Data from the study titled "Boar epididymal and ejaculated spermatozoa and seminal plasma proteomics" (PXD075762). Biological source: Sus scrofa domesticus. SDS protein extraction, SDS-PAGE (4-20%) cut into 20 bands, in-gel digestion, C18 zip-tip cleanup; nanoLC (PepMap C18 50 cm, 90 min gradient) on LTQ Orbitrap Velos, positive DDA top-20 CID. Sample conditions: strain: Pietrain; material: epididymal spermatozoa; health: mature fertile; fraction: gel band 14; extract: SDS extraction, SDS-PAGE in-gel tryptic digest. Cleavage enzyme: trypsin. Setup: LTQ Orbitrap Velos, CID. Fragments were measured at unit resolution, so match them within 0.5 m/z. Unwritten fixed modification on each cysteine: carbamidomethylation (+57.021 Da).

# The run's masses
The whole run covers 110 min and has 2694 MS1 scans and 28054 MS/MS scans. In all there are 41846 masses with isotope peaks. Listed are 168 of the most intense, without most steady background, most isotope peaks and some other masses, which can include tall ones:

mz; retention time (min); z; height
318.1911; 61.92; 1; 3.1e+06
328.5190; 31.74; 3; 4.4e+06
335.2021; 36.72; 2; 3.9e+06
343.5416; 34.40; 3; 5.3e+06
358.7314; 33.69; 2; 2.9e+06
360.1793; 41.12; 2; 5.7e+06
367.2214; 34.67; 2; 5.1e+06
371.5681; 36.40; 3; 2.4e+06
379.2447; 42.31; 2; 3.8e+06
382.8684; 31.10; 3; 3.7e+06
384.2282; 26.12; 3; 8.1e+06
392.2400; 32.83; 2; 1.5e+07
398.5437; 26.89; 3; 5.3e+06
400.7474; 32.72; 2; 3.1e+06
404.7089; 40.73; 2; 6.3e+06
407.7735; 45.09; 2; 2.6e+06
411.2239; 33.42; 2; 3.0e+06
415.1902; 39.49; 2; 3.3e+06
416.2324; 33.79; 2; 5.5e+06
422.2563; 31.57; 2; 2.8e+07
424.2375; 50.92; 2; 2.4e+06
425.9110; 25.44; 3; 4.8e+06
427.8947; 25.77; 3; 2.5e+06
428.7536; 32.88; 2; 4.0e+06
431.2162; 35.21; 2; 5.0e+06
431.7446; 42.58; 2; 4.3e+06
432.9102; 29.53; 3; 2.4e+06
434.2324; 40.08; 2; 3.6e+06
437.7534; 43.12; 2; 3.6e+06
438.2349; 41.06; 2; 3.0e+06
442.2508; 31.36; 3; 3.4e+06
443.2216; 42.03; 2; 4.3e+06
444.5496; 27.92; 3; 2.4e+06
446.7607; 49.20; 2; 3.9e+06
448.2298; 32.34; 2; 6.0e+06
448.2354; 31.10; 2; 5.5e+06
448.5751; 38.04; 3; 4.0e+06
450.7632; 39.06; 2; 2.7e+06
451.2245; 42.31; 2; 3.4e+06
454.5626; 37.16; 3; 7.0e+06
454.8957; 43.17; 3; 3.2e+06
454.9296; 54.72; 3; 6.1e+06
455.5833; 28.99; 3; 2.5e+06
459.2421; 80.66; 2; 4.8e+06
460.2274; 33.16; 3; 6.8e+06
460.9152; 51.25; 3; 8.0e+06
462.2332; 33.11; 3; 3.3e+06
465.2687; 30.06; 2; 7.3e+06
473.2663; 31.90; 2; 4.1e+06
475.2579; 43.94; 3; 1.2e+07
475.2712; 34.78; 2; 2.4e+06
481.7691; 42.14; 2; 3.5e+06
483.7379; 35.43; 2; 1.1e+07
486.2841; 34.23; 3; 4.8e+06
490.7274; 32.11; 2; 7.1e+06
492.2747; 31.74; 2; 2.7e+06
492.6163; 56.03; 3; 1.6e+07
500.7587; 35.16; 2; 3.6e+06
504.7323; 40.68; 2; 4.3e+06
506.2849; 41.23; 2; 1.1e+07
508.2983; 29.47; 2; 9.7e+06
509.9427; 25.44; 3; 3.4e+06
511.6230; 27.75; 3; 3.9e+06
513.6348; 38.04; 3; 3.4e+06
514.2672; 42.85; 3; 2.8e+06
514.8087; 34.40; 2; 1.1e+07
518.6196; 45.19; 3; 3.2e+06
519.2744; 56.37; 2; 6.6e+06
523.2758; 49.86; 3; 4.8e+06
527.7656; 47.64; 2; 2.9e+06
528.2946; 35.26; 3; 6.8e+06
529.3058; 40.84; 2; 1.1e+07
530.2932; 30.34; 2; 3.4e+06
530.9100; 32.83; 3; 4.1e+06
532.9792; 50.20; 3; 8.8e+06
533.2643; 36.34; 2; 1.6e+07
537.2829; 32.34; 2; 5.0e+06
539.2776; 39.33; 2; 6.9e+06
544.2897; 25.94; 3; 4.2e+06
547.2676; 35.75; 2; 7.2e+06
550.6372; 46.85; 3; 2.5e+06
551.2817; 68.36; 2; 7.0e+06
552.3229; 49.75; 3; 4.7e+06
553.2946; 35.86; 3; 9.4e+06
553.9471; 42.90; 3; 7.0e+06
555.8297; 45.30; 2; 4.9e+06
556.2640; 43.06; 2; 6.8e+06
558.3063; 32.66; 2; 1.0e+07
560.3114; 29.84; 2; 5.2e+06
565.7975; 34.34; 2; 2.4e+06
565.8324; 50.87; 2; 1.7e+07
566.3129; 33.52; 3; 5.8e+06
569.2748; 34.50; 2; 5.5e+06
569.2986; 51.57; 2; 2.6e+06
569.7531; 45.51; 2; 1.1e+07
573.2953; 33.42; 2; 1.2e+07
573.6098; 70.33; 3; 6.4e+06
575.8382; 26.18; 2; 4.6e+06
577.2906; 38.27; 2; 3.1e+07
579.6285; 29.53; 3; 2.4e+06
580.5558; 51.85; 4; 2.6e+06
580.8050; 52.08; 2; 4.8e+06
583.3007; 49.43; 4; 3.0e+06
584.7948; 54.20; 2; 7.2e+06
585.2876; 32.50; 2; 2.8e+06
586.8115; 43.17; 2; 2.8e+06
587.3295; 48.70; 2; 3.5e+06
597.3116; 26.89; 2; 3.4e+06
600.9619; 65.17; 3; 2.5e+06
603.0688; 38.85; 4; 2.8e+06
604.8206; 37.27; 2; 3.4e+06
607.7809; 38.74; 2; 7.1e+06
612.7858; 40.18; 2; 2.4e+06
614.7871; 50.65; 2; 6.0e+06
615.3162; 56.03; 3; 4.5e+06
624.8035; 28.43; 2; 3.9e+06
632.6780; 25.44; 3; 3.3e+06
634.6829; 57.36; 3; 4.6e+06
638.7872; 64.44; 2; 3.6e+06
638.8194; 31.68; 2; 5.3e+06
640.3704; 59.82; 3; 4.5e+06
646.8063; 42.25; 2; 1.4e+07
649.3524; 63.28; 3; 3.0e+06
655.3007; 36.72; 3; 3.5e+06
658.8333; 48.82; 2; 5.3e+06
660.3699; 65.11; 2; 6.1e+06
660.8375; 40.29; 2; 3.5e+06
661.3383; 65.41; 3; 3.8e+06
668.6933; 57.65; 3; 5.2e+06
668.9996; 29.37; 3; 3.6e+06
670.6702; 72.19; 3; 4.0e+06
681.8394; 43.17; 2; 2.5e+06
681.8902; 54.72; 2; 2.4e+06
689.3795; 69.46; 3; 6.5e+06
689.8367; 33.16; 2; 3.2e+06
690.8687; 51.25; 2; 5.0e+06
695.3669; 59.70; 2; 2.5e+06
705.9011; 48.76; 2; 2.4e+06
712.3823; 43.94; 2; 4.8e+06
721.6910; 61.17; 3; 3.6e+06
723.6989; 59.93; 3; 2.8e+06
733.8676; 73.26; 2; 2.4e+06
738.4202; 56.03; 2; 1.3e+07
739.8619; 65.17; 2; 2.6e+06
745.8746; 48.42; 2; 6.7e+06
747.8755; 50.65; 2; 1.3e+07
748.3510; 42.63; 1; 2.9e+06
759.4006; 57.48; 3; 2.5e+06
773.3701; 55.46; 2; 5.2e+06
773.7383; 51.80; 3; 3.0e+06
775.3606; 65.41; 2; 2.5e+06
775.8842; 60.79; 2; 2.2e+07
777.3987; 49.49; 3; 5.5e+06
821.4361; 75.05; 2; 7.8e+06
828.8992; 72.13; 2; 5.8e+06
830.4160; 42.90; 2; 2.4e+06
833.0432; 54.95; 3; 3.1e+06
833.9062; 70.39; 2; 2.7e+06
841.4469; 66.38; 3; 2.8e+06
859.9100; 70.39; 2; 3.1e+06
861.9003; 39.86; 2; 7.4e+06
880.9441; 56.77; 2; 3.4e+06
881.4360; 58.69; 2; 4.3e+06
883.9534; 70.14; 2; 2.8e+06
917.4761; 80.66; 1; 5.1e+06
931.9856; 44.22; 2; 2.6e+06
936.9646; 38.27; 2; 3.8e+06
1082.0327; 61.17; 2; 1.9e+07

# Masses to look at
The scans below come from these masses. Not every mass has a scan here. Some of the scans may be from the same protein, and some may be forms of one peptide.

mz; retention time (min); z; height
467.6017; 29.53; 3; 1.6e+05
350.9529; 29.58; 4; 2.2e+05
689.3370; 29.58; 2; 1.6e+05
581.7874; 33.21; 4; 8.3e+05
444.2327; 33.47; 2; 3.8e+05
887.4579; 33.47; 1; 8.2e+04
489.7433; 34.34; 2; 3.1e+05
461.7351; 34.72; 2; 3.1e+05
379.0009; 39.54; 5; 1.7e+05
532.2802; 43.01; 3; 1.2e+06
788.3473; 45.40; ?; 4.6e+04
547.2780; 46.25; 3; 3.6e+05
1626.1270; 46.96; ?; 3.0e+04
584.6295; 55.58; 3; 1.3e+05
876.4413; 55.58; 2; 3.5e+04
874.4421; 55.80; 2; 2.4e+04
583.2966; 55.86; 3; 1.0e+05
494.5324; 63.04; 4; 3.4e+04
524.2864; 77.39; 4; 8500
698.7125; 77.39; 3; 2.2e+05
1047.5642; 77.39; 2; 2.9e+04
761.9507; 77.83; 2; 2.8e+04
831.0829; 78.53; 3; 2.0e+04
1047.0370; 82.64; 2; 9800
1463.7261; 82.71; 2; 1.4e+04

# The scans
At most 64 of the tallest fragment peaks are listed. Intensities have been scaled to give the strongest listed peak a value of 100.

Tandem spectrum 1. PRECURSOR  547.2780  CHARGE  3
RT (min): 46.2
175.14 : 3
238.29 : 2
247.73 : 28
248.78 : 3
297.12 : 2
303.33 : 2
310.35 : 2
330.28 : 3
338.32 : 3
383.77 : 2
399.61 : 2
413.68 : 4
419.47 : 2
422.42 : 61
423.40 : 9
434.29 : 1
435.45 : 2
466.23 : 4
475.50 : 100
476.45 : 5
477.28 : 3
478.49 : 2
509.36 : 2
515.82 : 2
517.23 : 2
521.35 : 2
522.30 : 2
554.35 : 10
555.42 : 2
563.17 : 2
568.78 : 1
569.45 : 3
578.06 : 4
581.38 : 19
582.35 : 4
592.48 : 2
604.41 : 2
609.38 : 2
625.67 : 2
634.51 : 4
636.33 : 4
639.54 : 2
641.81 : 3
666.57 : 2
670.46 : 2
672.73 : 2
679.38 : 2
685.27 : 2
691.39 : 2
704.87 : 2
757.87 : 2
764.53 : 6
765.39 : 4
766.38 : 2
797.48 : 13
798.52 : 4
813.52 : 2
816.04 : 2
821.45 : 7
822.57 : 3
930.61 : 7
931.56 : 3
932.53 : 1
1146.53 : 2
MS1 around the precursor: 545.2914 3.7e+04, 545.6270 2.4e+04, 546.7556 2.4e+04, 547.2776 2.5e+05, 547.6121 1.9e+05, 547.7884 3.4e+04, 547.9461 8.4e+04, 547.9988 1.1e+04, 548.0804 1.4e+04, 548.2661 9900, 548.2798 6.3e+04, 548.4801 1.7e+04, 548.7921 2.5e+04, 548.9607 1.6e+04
Peptide call: APPACGRSPHPHSLR, doubtful, 35%
Peaks accounted for: 175.14 y(1)+ | 247.73 y(4)-H2O++ | 422.42 y(7)++ | 554.35 b(6)+ | 555.42 b(6)+ M+1 | 592.48 y(5)-NH3+ | 797.48 b(8)+ | 798.52 b(8)+ M+1 | 930.61 y(8)+ | 931.56 y(8)+ M+1

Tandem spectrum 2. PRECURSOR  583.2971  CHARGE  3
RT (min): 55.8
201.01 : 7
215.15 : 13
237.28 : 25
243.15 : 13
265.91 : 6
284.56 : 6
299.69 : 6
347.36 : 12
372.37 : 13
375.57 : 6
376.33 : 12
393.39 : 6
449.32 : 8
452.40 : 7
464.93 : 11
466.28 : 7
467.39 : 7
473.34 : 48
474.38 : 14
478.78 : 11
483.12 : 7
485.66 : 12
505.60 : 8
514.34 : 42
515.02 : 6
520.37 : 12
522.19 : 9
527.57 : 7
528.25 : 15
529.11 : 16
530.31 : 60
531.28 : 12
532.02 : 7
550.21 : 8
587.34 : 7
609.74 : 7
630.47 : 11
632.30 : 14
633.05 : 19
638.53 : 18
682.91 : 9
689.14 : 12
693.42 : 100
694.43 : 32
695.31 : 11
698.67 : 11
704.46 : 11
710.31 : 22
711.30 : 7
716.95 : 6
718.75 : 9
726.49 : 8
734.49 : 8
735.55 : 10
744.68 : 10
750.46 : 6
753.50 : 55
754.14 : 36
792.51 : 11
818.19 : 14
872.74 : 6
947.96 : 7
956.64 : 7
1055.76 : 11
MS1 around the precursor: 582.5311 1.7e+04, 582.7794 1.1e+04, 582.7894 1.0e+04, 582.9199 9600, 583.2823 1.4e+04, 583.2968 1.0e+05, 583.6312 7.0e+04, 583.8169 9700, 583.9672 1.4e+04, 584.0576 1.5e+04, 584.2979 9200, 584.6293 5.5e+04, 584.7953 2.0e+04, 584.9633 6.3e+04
Peptide call: LEELERWVYGPGGSR, confident, 99%
Peaks accounted for: 215.15 a(2)+ | 237.28 y(5)++ | 243.15 b(2)+ | 265.91 y(6)++ | 347.36 y(7)++ | 372.37 b(3)+ | 376.33 y(4)+ | 467.39 b(4)-H2O+ | 473.34 y(5)+ | 474.38 y(5)+ M+1 | 478.78 b(7)++ | 528.25 b(8)++ | 530.31 y(6)+ | 531.28 y(6)+ M+1 | 632.30 y(11)++ | 638.53 b(10)++ | 689.14 y(12)++ | 693.42 y(7)+ | 694.43 y(7)+ M+1 | 753.50 y(13)++ | 792.51 y(8)+ | 818.19 y(14)++ | 956.64 b(7)+ | 1055.76 b(8)+

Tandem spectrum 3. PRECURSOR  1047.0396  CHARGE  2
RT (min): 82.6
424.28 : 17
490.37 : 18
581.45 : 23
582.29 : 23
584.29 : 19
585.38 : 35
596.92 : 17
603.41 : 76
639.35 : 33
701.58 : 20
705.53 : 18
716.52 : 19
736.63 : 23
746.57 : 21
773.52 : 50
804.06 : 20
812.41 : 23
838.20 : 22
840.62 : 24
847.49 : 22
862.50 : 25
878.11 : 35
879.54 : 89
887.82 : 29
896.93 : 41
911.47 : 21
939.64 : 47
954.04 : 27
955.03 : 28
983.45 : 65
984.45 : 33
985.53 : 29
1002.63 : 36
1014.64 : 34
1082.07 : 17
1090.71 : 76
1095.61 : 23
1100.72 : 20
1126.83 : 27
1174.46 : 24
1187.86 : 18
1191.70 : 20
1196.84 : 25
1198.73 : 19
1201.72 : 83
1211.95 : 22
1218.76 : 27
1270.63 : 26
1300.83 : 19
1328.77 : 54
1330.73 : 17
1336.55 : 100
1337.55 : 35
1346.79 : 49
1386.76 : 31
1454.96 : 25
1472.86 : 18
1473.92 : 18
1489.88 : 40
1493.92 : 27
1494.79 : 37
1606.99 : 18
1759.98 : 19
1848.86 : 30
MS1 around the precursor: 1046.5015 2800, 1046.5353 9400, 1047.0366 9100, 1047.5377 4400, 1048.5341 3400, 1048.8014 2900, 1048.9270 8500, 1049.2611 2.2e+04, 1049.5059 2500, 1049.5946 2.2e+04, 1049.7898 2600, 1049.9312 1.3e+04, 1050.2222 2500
Peptide call: SVIEGLFQQGLM(+15.99)GIETEPK via the M+1 peak, confident, 99%
Peaks accounted for: 581.45 b(6)-H2O+ | 585.38 y(5)-H2O+ | 603.41 y(5)+ | 716.52 y(6)+ | 746.57 b(7)+ | 773.52 y(7)+ | 804.06 y(14)++ | 896.93 y(16)++ | 1002.63 b(9)+ | 1090.71 y(10)+ | 1201.72 y(11)-NH3+ | 1218.76 y(11)+ | 1346.79 y(12)+ | 1472.86 b(14)-NH3+ | 1473.92 b(14)-NH3+ M+1 | 1489.88 b(14)+ | 1493.92 y(13)+ | 1606.99 y(14)+ | 1848.86 b(17)+

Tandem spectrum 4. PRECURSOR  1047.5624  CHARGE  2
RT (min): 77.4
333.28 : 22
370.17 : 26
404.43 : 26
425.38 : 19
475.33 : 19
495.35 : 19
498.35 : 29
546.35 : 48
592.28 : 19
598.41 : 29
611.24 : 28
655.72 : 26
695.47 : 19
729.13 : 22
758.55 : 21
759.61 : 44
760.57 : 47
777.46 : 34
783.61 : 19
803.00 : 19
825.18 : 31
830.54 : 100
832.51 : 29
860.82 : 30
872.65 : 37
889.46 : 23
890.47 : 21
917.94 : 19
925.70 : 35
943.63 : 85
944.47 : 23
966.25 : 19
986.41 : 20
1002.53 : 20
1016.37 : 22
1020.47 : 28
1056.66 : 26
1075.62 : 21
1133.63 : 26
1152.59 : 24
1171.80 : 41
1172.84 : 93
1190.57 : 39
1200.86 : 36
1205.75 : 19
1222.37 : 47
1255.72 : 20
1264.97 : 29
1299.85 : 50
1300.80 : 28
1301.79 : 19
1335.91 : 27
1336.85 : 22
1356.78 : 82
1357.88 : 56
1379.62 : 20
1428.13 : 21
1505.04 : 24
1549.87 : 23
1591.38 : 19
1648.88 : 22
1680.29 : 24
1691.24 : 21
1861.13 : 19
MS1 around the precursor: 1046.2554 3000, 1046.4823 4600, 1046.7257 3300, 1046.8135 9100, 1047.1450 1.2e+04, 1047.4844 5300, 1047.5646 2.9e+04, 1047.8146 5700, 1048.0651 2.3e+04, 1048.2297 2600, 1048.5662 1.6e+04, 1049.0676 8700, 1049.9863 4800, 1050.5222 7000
Peptide call: IFDAGSFGKDLLAGGVAAAVSK, confident, 99%
Peaks accounted for: 333.28 y(3)+ | 404.43 y(4)+ | 475.33 y(5)+ | 546.35 y(6)+ | 759.61 y(9)+ | 777.46 b(8)-H2O+ | 830.54 y(10)+ | 917.94 y(20)++ | 943.63 y(11)+ | 944.47 y(11)+ M+1 | 1020.47 b(10)-H2O+ | 1056.66 y(12)+ | 1133.63 b(11)-H2O+ | 1171.80 y(13)+ | 1264.97 b(12)+ | 1299.85 y(14)+ | 1300.80 y(14)+ M+1 | 1335.91 b(13)+ | 1336.85 b(13)+ M+1 | 1356.78 y(15)+ | 1357.88 y(15)+ M+1 | 1861.13 b(20)+

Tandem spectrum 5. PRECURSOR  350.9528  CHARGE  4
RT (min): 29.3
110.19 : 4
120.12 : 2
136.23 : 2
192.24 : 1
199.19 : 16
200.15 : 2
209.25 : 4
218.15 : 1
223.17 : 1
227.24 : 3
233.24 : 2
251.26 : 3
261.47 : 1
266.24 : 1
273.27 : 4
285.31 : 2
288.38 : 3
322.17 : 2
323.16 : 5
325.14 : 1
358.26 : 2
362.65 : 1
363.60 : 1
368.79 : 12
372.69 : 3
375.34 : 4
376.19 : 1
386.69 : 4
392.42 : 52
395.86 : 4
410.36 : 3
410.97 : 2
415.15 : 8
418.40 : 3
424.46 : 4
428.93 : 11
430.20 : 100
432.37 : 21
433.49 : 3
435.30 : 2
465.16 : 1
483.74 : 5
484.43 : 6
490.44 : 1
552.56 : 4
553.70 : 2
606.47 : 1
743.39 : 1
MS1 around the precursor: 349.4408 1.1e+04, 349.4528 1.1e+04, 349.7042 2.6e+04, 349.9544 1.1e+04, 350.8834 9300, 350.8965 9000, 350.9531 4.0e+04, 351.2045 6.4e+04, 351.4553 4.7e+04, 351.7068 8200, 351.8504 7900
Peptide call: ILAHFHHIGSIR, confident, 99%
Peaks accounted for: 110.19 immonium H | 120.12 immonium F | 199.19 a(2)+ | 227.24 b(2)+ | 273.27 y(5)++ | 288.38 y(2)+ | 368.79 y(9)+++ | 375.34 y(3)+ | 376.19 y(3)+ M+1 | 392.42 y(10)+++ | 410.36 y(7)++ | 415.15 y(4)-NH3+ | 428.93 b(7)++ | 430.20 y(11)+++ | 432.37 y(4)+ | 433.49 y(4)+ M+1 | 435.30 b(4)+ | 552.56 y(9)++

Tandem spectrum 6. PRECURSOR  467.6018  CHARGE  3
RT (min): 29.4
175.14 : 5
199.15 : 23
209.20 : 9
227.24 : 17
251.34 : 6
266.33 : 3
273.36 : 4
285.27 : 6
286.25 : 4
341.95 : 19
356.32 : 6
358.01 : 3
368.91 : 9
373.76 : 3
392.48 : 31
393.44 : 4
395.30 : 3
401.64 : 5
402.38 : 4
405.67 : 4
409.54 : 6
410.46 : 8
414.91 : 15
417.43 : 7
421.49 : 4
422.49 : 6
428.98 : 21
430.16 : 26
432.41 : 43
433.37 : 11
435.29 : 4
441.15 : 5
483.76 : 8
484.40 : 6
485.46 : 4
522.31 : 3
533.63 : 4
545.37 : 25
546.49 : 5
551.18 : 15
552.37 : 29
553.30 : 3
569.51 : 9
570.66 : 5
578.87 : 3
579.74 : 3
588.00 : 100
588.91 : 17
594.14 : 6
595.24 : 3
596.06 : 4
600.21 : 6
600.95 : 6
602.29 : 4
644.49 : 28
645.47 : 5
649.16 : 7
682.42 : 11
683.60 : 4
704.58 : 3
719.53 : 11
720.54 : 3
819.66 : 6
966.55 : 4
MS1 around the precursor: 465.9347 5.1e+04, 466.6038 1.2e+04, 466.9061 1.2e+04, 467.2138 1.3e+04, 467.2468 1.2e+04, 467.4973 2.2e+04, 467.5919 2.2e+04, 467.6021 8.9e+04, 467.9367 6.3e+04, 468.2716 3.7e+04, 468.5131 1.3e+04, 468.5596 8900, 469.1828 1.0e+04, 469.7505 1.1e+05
The same neutral mass as scan 5, at another charge and at about the same time. Recurring here: that scan's b(4)+, b(7)++, y(4)+, y(7)++, y(9)++, y(9)+++, y(10)+++ and y(11)+++.
Peptide call: ILAHFHHIGSIR, confident, 99%
Peaks accounted for: 175.14 y(1)+ | 199.15 a(2)+ | 209.20 b(2)-H2O+ | 227.24 b(2)+ | 341.95 y(6)++ | 368.91 y(9)+++ | 392.48 y(10)+++ | 410.46 y(7)++ | 428.98 b(7)++ | 430.16 y(11)+++ | 432.41 y(4)+ | 433.37 y(4)+ M+1 | 435.29 b(4)+ | 483.76 y(8)++ | 545.37 y(5)+ | 546.49 y(5)+ M+1 | 552.37 y(9)++ | 588.00 y(10)++ | 644.49 y(11)++ | 682.42 y(6)+ | 683.60 y(6)+ M+1 | 719.53 b(6)+ | 720.54 b(6)+ M+1 | 819.66 y(7)+ | 966.55 y(8)+

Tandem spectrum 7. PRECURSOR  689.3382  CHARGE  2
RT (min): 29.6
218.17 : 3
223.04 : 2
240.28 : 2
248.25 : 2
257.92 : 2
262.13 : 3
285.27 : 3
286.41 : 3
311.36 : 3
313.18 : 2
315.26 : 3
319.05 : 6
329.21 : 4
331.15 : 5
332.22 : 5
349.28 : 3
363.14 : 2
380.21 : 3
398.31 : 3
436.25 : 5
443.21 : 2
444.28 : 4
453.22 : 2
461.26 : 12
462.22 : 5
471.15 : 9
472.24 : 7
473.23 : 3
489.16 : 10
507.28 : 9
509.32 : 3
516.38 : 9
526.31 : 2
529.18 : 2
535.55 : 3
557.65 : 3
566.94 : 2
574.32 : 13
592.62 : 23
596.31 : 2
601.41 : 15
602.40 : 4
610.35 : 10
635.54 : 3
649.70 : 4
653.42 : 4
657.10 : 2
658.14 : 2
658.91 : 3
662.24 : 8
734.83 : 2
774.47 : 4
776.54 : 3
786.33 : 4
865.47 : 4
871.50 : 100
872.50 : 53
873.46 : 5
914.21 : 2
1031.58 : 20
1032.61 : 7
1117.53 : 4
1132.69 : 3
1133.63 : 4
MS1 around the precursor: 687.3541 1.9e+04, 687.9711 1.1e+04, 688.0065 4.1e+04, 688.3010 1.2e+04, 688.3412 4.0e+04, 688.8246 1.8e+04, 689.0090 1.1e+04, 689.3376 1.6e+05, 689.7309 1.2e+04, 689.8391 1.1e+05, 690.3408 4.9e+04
Peptide call: ASSTCPVTLENAK, confident, 99%
Peaks accounted for: 315.26 y(3)-NH3+ | 329.21 b(4)-H2O+ | 332.22 y(3)+ | 436.25 y(8)++ | 443.21 y(4)-H2O+ | 444.28 y(4)-NH3+ | 461.26 y(4)+ | 462.22 y(4)+ M+1 | 489.16 b(5)-H2O+ | 507.28 b(5)+ | 516.38 y(9)++ | 574.32 y(5)+ | 601.41 y(11)-H2O++ | 610.35 y(11)++ | 774.47 y(7)+ | 786.33 b(8)-H2O+ | 871.50 y(8)+ | 872.50 y(8)+ M+1 | 1031.58 y(9)+ | 1032.61 y(9)+ M+1 | 1132.69 y(10)+

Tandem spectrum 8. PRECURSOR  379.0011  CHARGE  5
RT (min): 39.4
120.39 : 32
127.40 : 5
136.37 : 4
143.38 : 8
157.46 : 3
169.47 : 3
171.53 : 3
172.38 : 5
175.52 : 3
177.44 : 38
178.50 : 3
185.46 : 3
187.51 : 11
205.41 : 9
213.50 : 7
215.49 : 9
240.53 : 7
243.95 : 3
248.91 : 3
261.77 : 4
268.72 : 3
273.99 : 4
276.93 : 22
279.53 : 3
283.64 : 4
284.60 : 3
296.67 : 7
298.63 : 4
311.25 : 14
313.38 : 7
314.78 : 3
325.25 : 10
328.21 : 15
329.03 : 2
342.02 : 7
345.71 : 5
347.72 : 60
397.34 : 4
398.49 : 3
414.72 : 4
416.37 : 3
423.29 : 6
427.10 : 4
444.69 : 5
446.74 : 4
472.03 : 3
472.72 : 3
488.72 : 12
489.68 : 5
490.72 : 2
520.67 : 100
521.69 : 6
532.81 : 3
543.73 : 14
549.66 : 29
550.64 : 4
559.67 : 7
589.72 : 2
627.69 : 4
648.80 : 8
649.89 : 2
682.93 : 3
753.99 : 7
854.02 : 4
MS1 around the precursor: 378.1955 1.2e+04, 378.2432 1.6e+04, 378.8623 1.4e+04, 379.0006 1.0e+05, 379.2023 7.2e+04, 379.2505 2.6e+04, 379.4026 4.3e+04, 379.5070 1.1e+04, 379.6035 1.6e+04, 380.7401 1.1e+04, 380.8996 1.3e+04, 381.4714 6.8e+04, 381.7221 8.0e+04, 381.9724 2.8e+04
Peptide call: none found

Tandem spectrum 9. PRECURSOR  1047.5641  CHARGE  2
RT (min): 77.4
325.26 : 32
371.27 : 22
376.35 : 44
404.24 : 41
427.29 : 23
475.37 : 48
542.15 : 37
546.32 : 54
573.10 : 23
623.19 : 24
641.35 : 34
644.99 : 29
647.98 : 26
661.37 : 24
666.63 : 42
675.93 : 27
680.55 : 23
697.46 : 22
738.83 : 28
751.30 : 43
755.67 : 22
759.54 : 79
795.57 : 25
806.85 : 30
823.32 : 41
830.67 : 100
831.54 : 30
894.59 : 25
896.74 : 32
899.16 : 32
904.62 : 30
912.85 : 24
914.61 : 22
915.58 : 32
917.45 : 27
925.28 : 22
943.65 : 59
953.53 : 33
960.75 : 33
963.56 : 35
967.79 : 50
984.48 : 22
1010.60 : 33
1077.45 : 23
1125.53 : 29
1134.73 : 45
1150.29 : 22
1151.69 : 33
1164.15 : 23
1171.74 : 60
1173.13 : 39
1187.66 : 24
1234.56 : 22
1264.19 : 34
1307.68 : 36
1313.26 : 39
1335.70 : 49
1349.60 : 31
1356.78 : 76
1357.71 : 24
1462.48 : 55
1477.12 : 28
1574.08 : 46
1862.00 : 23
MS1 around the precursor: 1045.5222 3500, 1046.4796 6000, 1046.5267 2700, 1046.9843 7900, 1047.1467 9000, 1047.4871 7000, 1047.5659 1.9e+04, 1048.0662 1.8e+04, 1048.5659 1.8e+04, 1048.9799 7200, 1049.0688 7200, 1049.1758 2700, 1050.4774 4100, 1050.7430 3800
Same precursor as scan 4 and at about the same time. Shared peaks include that scan's y(5)+, y(6)+, y(9)+, y(10)+, y(11)+, y(13)+, y(15)+ and y(20)++.
Peptide call: IFDAGSFGKDLLAGGVAAAVSK, confident, 99%
Peaks accounted for: 376.35 b(3)+ | 404.24 y(4)+ | 475.37 y(5)+ | 546.32 y(6)+ | 759.54 y(9)+ | 795.57 b(8)+ | 830.67 y(10)+ | 831.54 y(10)+ M+1 | 917.45 y(20)++ | 943.65 y(11)+ | 1010.60 a(10)+ | 1151.69 b(11)+ | 1171.74 y(13)+ | 1335.70 b(13)+ | 1356.78 y(15)+ | 1357.71 y(15)+ M+1

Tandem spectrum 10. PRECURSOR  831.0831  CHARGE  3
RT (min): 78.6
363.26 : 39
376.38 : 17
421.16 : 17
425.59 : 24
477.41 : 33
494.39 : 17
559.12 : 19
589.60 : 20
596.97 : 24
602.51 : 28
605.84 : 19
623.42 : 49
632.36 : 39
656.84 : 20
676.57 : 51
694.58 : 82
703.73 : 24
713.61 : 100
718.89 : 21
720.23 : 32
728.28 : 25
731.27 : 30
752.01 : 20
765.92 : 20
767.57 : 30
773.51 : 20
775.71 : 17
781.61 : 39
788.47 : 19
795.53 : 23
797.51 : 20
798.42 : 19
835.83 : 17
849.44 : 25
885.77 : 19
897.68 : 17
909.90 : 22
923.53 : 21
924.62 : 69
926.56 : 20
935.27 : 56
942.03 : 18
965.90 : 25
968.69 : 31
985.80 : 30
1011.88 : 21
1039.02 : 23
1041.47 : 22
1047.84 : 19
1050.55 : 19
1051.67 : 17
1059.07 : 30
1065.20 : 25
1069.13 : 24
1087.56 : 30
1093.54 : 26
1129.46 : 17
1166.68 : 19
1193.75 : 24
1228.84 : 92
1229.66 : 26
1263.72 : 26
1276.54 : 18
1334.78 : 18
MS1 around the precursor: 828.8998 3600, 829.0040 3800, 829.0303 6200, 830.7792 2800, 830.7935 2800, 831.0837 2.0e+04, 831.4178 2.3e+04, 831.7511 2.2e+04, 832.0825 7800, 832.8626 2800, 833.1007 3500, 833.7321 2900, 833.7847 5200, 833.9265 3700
Peptide call: STEPHLLDTYAPEITEAFITSR, fairly confident, 90%
Peaks accounted for: 363.26 y(3)+ | 605.84 b(11)-H2O++ | 623.42 y(5)+ | 632.36 y(11)++ | 694.58 y(6)+ | 718.89 b(13)-H2O++ | 728.28 b(13)++ | 775.71 b(14)-H2O++ | 924.62 y(8)+ | 935.27 b(17)++ | 1039.02 y(18)++ | 1065.20 b(19)++ | 1087.56 y(19)++ | 1166.68 y(10)+ | 1263.72 y(11)+ | 1334.78 y(12)+

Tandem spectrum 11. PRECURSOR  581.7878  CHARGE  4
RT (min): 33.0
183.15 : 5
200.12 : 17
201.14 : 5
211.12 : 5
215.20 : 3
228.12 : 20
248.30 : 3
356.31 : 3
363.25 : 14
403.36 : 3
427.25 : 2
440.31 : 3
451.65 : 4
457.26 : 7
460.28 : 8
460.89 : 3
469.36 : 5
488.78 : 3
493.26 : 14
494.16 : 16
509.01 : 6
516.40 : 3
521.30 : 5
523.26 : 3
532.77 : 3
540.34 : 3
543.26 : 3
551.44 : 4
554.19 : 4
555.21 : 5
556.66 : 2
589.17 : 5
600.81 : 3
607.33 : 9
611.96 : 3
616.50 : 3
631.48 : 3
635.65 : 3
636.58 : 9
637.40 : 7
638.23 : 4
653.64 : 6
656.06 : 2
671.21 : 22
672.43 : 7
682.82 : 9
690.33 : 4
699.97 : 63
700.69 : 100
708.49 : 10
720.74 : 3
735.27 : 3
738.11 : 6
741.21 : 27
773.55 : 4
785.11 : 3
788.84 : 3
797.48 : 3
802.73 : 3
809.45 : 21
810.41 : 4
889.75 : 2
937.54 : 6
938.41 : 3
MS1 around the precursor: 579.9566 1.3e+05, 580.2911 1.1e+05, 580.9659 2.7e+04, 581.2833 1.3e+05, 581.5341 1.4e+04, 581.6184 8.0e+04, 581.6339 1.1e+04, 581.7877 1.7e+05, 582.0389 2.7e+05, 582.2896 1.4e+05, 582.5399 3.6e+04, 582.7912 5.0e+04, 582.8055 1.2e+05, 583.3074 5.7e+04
Peptide call: no reliable match

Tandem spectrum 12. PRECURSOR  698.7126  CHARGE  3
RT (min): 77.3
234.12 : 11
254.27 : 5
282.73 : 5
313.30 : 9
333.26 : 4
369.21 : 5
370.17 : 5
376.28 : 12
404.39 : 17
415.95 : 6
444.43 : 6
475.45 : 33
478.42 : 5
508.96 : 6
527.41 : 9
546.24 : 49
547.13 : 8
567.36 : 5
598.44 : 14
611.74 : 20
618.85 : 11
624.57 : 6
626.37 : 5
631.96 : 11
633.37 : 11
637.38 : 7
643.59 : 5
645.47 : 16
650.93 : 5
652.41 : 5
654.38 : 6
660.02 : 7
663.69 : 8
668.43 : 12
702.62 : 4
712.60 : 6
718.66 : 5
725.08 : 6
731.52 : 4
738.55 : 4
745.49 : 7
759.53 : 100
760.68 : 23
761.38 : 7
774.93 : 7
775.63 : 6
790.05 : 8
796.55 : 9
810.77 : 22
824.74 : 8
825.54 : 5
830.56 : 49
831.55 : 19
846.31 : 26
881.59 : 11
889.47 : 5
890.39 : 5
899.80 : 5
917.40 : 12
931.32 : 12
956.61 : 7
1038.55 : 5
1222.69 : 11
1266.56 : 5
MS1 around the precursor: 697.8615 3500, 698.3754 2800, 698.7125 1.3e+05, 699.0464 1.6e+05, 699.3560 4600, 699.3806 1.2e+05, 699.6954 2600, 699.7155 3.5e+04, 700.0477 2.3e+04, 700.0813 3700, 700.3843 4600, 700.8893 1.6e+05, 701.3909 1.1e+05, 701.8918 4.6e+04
The same neutral mass as scan 9, in a different charge state and at about the same time. The peaks in common include scan 9's b(3)+, y(4)+, y(5)+, y(6)+, y(9)+, y(10)+ and y(20)++.
Peptide call: IFDAGSFGKDLLAGGVAAAVSK, confident, 99%
Peaks accounted for: 234.12 y(2)+ | 333.26 y(3)+ | 376.28 b(3)+ | 404.39 y(4)+ | 415.95 y(10)++ | 475.45 y(5)+ | 546.24 y(6)+ | 547.13 y(6)+ M+1 | 645.47 y(7)+ | 668.43 b(13)++ | 702.62 y(8)+ | 738.55 b(7)+ | 759.53 y(9)+ | 760.68 y(9)+ M+1 | 774.93 b(16)++ | 810.77 b(17)++ | 824.74 y(18)++ | 830.56 y(10)+ | 831.55 y(10)+ M+1 | 846.31 b(18)++ | 881.59 b(19)++ | 917.40 y(20)++ | 931.32 b(20)++ | 1038.55 b(10)+

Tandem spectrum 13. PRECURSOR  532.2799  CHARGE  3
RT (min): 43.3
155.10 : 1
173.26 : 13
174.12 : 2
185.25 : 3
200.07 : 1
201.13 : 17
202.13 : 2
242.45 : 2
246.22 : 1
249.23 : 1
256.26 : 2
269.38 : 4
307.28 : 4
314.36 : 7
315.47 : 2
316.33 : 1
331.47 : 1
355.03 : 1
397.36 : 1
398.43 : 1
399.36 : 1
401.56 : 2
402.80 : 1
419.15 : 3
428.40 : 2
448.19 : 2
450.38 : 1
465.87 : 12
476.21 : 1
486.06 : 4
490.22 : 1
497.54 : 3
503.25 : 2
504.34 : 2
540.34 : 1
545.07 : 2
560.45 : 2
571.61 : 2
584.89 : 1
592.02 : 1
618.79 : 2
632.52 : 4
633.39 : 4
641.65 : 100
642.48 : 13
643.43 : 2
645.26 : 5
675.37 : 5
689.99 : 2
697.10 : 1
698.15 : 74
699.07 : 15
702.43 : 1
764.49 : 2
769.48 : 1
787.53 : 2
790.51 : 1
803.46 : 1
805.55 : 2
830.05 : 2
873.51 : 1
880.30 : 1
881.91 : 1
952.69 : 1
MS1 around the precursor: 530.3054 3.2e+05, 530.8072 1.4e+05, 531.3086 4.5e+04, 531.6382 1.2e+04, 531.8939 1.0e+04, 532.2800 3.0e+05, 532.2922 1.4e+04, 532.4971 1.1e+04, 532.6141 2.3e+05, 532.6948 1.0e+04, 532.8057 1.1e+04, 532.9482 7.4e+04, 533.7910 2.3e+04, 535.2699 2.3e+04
Peptide call: no confident match

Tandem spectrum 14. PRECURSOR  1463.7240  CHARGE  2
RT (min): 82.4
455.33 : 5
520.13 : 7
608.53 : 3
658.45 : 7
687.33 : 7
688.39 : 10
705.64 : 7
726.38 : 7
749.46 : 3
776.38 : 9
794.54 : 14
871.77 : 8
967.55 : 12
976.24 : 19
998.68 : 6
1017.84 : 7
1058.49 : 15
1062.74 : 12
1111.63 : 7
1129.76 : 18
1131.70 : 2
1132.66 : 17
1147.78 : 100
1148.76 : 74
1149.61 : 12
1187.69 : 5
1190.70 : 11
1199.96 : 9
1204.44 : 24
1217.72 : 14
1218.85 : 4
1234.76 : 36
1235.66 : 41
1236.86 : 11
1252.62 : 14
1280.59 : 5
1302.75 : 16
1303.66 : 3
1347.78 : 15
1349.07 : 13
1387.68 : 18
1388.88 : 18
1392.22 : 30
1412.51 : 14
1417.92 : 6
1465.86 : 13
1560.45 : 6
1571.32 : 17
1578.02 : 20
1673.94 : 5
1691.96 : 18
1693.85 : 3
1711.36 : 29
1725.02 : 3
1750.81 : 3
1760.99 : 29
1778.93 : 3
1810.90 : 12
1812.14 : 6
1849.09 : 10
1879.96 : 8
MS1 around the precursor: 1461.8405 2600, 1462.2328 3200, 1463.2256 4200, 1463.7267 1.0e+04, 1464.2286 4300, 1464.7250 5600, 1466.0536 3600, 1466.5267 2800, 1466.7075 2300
Peptide call: GCSPAASYPPQVSYLISPPGLSIASYSR via the M+1 peak, fairly confident, 90%
Peaks accounted for: 455.33 b(5)-H2O+ | 776.38 b(8)-H2O+ | 794.54 b(8)+ | 1129.76 y(11)-H2O+ | 1147.78 y(11)+ | 1148.76 y(11)+ M+1 | 1187.69 a(12)+ | 1217.72 y(12)-NH3+ | 1218.85 y(12)-NH3+ M+1 | 1234.76 y(12)+ | 1302.75 b(13)+ | 1303.66 b(13)+ M+1 | 1347.78 y(13)+ | 1465.86 b(14)+ | 1673.94 b(16)-H2O+ | 1691.96 b(16)+ | 1760.99 b(17)-H2O+ | 1778.93 b(17)+

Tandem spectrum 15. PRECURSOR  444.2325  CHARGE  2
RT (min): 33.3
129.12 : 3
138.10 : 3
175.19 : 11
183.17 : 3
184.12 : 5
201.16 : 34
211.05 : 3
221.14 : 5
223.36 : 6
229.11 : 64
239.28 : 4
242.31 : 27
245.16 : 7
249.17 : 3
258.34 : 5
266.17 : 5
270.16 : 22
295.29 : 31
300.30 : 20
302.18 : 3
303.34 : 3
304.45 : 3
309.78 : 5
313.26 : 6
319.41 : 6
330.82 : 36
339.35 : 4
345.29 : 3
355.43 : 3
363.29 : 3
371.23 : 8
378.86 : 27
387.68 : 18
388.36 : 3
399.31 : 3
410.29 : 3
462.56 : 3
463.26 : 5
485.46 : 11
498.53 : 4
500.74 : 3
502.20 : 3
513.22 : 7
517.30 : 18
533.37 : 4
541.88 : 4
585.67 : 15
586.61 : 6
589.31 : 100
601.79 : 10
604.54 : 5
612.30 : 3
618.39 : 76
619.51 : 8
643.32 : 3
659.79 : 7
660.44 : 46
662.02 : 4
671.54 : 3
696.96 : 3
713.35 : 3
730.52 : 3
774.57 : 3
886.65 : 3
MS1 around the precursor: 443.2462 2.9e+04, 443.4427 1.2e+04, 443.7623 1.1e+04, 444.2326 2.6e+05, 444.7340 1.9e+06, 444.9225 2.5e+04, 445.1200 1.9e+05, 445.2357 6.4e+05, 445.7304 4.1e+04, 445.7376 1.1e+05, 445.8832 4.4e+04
Peptide call: (+42.01)-AGVTDVQR, fairly confident, 95%
Peaks accounted for: 175.19 y(1)+ | 242.31 a(3)+ | 270.16 b(3)+ | 371.23 b(4)+ | 378.86 y(7)-H2O++ | 387.68 y(7)++ | 517.30 y(4)+ | 618.39 y(5)+ | 619.51 y(5)+ M+1 | 713.35 b(7)+

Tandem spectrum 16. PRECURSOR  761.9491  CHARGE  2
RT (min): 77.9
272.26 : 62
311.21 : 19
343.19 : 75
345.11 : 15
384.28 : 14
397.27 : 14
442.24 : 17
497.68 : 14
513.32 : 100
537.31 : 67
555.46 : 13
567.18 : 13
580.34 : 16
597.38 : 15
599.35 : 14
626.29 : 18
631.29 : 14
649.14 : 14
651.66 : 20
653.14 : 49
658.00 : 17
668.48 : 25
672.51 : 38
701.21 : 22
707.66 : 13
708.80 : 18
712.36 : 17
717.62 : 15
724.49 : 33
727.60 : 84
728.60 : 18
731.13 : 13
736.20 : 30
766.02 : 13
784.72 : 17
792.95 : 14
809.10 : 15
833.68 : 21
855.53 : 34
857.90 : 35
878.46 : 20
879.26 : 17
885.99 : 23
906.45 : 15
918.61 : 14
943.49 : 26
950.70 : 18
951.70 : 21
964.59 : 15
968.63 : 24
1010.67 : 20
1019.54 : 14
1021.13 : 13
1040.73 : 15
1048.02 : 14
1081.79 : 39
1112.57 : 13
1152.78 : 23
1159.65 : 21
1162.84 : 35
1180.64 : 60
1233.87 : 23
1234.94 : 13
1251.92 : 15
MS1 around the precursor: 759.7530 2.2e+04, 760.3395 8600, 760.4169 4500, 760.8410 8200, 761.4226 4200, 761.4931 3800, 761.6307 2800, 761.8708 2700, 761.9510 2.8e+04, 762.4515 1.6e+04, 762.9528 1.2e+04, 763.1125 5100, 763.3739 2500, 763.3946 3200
Peptide call: EQALLLQTLGIAPR, confident, 99%
Peaks accounted for: 272.26 y(2)+ | 311.21 b(3)-H2O+ | 343.19 y(3)+ | 442.24 b(4)+ | 513.32 y(5)+ | 537.31 b(5)-H2O+ | 555.46 b(5)+ | 668.48 b(6)+ | 727.60 y(7)+ | 728.60 y(7)+ M+1 | 855.53 y(8)+ | 968.63 y(9)+ | 1010.67 b(9)+ | 1081.79 y(10)+ | 1152.78 a(11)+ | 1162.84 b(11)-H2O+ | 1180.64 b(11)+ | 1233.87 b(12)-H2O+ | 1234.94 b(12)-H2O+ M+1 | 1251.92 b(12)+

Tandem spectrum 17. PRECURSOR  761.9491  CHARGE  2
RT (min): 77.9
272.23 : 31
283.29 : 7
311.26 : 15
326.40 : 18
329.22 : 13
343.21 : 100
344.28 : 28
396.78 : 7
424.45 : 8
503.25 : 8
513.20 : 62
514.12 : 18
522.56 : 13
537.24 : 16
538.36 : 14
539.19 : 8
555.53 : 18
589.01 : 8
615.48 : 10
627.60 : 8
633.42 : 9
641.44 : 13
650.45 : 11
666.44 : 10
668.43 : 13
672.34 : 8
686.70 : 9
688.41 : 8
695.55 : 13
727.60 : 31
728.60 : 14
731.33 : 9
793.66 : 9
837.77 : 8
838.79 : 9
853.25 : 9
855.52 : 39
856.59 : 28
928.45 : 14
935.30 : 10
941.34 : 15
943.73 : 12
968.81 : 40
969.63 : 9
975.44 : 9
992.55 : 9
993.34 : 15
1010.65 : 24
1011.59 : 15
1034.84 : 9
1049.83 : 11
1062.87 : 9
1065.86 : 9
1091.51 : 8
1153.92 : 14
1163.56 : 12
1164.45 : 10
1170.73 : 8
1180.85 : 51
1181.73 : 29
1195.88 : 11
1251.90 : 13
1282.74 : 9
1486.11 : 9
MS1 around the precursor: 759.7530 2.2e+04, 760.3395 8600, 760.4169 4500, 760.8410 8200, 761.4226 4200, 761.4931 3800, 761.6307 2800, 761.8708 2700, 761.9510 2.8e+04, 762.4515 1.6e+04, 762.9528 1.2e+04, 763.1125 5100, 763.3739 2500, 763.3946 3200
Same precursor as scan 16 and at about the same time. Shared peaks include that scan's b(11)+, b(12)+, y(2)+, y(3)+, y(5)+, y(7)+, y(8)+ and y(9)+.
Peptide call: EQALLLQTLGIAPR, confident, 99%
Peaks accounted for: 272.23 y(2)+ | 311.26 b(3)-H2O+ | 329.22 b(3)+ | 343.21 y(3)+ | 424.45 b(4)-H2O+ | 513.20 y(5)+ | 514.12 y(5)+ M+1 | 537.24 b(5)-H2O+ | 555.53 b(5)+ | 633.42 y(12)++ | 650.45 b(6)-H2O+ | 668.43 b(6)+ | 688.41 y(13)-H2O++ | 727.60 y(7)+ | 728.60 y(7)+ M+1 | 837.77 y(8)-H2O+ | 855.52 y(8)+ | 968.81 y(9)+ | 969.63 y(9)+ M+1 | 992.55 b(9)-H2O+ | 1010.65 b(9)+ | 1011.59 b(9)+ M+1 | 1180.85 b(11)+ | 1181.73 b(11)+ M+1 | 1251.90 b(12)+

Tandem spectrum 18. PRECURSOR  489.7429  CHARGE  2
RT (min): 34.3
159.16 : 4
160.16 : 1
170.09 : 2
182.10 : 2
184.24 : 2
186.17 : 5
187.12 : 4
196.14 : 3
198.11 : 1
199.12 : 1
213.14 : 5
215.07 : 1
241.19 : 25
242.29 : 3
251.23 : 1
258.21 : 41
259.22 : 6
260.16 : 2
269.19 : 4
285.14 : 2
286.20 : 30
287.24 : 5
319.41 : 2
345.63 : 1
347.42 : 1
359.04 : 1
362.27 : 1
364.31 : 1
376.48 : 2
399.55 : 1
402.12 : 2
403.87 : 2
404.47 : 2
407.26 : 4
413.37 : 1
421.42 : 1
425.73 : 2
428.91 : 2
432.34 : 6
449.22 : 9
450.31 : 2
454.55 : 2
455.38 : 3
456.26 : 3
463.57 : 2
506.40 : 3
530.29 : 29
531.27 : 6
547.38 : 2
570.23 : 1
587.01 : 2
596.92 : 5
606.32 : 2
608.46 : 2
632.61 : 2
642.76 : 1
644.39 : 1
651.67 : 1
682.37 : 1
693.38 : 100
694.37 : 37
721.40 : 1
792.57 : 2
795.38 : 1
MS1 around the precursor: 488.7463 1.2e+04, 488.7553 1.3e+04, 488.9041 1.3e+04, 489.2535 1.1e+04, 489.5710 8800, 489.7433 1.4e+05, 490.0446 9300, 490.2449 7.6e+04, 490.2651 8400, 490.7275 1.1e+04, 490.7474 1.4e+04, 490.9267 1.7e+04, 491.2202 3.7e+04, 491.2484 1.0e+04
Relative to scan 2, the neutral mass is about 769.40 Da lighter. Shared peaks include that scan's y(6)+ and y(7)+. Moved by the same mass: scan 2's b(8)+ to 286.20 (b(2)+ here).
Peptide call: WVYGPGGSR, confident, 99%
Peaks accounted for: 258.21 a(2)+ | 269.19 b(2)-NH3+ | 286.20 b(2)+ | 449.22 b(3)+ | 450.31 b(3)+ M+1 | 455.38 y(5)-H2O+ | 456.26 y(5)-NH3+ | 506.40 b(4)+ | 530.29 y(6)+ | 531.27 y(6)+ M+1 | 693.38 y(7)+ | 694.37 y(7)+ M+1

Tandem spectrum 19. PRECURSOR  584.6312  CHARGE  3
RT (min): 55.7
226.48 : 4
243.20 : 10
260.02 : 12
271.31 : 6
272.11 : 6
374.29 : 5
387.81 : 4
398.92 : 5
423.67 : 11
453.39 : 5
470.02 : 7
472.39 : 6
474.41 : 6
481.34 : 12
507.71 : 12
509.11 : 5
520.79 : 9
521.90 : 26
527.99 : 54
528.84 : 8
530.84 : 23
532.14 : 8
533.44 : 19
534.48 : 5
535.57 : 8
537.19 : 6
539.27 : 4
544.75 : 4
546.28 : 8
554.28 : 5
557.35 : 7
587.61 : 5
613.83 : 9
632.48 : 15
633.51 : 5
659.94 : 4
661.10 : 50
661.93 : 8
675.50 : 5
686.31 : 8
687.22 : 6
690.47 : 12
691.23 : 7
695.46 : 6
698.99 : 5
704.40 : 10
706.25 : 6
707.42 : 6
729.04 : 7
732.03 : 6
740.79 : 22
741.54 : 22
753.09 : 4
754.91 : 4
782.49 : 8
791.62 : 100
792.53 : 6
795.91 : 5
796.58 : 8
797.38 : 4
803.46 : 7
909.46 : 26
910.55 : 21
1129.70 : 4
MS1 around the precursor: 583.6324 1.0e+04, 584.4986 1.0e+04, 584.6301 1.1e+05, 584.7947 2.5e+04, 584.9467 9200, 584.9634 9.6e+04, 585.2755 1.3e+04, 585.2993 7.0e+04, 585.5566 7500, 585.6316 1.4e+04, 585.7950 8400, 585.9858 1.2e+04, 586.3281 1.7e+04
Peptide call: GITCFLVDRDTEGLR, confident, 99%
Peaks accounted for: 423.67 y(7)++ | 474.41 y(4)+ | 481.34 y(8)++ | 527.99 y(13)+++ | 530.84 y(9)++ | 532.14 b(9)++ | 557.35 y(5)-H2O+ | 587.61 y(10)++ | 661.10 y(11)++ | 690.47 y(6)+ | 704.40 b(12)++ | 740.79 y(12)++ | 791.62 y(13)++

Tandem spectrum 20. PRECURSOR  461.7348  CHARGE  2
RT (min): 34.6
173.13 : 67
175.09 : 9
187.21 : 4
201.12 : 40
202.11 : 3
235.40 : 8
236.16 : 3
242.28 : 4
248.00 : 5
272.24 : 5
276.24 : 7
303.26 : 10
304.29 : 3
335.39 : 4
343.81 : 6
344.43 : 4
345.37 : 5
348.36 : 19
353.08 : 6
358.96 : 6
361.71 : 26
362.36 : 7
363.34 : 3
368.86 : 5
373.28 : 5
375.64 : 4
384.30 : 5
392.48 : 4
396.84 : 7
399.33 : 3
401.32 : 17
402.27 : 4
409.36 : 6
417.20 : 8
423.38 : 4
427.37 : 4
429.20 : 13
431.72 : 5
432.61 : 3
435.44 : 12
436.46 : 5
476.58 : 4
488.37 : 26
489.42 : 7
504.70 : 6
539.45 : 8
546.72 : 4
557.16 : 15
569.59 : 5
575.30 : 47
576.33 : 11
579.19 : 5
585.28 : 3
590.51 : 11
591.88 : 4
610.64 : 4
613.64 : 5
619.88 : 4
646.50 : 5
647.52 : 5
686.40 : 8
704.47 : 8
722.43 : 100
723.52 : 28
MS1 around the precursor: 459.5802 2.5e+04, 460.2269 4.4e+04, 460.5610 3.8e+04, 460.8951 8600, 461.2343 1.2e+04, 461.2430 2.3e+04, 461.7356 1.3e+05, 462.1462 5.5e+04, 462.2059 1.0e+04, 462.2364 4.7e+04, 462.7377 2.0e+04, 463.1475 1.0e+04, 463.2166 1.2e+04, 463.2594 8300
Peptide call: SLFSSPER, confident, 99%
Peaks accounted for: 173.13 a(2)+ | 175.09 y(1)+ | 201.12 b(2)+ | 348.36 b(3)+ | 361.71 y(6)++ | 384.30 y(3)-NH3+ | 401.32 y(3)+ | 402.27 y(3)+ M+1 | 417.20 b(4)-H2O+ | 435.44 b(4)+ | 436.46 b(4)+ M+1 | 488.37 y(4)+ | 489.42 y(4)+ M+1 | 575.30 y(5)+ | 576.33 y(5)+ M+1 | 704.47 y(6)-H2O+ | 722.43 y(6)+ | 723.52 y(6)+ M+1

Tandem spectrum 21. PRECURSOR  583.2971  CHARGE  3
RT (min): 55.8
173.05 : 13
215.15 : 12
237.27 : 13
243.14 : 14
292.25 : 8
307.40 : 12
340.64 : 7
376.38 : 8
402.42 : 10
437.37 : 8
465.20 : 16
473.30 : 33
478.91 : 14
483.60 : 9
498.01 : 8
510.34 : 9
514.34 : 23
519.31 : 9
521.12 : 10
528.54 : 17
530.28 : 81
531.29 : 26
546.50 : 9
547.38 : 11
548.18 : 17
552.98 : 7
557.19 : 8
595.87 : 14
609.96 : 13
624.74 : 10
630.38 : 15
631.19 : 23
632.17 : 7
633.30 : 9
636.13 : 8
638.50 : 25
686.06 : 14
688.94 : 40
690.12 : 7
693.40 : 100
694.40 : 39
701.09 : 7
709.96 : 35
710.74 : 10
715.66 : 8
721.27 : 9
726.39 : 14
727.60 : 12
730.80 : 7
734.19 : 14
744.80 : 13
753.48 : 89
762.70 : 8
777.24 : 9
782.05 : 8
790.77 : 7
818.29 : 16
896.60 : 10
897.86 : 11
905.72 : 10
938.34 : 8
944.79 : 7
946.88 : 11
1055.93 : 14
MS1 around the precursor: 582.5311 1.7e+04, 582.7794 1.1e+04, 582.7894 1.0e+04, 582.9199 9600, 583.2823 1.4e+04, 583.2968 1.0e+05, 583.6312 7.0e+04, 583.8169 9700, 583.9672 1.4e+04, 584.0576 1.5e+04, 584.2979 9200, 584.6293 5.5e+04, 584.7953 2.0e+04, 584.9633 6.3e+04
Same precursor as scan 2 and at about the same time. Recurring here: scan 2's y(4)+, y(5)+, y(5)++, y(6)+, y(7)+, y(12)++, y(13)++ and y(14)++.
Peptide call: LEELERWVYGPGGSR, confident, 99%
Peaks accounted for: 215.15 a(2)+ | 237.27 y(5)++ | 243.14 b(2)+ | 376.38 y(4)+ | 473.30 y(5)+ | 478.91 b(7)++ | 519.31 b(8)-H2O++ | 528.54 b(8)++ | 530.28 y(6)+ | 531.29 y(6)+ M+1 | 609.96 b(9)++ | 638.50 b(10)++ | 688.94 y(12)++ | 693.40 y(7)+ | 694.40 y(7)+ M+1 | 715.66 b(12)++ | 753.48 y(13)++ | 818.29 y(14)++

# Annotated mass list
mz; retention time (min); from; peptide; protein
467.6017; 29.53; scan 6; ILAHFHHIGSIR; LYPD4
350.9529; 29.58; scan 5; ILAHFHHIGSIR; LYPD4
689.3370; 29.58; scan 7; ASSTCPVTLENAK; ACADSB
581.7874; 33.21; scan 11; unlabelled; -
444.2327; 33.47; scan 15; (+42.01)-AGVTDVQR; DCTN3
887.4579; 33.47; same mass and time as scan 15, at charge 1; (+42.01)-AGVTDVQR; DCTN3
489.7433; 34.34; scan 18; WVYGPGGSR; DCTN3
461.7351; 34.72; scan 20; SLFSSPER; RANBP17
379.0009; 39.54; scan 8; unlabelled; -
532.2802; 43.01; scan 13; unlabelled; -
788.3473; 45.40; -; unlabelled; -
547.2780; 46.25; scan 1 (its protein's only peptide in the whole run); APPACGRSPHPHSLR (only a guess); GTP-binding protein Di-Ras2 (A0A480JZ85), if the peptide is right (rests on one peptide)
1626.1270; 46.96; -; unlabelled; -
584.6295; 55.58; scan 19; GITCFLVDRDTEGLR; ACADSB
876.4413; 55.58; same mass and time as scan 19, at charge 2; GITCFLVDRDTEGLR; ACADSB
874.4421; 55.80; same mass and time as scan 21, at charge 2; LEELERWVYGPGGSR; DCTN3
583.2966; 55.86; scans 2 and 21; LEELERWVYGPGGSR; DCTN3
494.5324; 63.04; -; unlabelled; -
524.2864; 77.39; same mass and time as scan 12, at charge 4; IFDAGSFGKDLLAGGVAAAVSK; SLC25A31
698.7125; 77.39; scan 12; IFDAGSFGKDLLAGGVAAAVSK; SLC25A31
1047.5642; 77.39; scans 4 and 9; IFDAGSFGKDLLAGGVAAAVSK; SLC25A31
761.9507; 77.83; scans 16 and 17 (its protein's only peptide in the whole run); EQALLLQTLGIAPR; AK8 (rests on one peptide)
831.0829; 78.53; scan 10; STEPHLLDTYAPEITEAFITSR; RANBP17
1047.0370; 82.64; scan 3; SVIEGLFQQGLM(+15.99)GIETEPK via the M+1 peak; ACADSB
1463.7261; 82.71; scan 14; GCSPAASYPPQVSYLISPPGLSIASYSR via the M+1 peak; LYPD4

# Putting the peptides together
- Scans 2, 15, 18 and 21: 3 peptides of Dynactin subunit 3 (DCTN3, F1SEC0). These scans cover residues 2-9 and 14-28 of its 186 residues.
- Scans 3, 7 and 19: 3 peptides of Short/branched chain specific acyl-CoA dehydrogenase, mitochondrial (ACADSB, A0A4X1SF08). These scans cover residues 132-150, 271-285 and 297-309 of its 472 residues.
- Scans 5, 6 and 14: 2 peptides of LY6/PLAUR domain containing 4 (LYPD4, D3K5J4). These scans cover residues 81-108 and 198-209 of its 246 residues.
- Scans 10 and 20: 2 peptides of RAN binding protein 17 (RANBP17, A0A4X1U598). These scans cover residues 292-299 and 395-416 of its 1108 residues.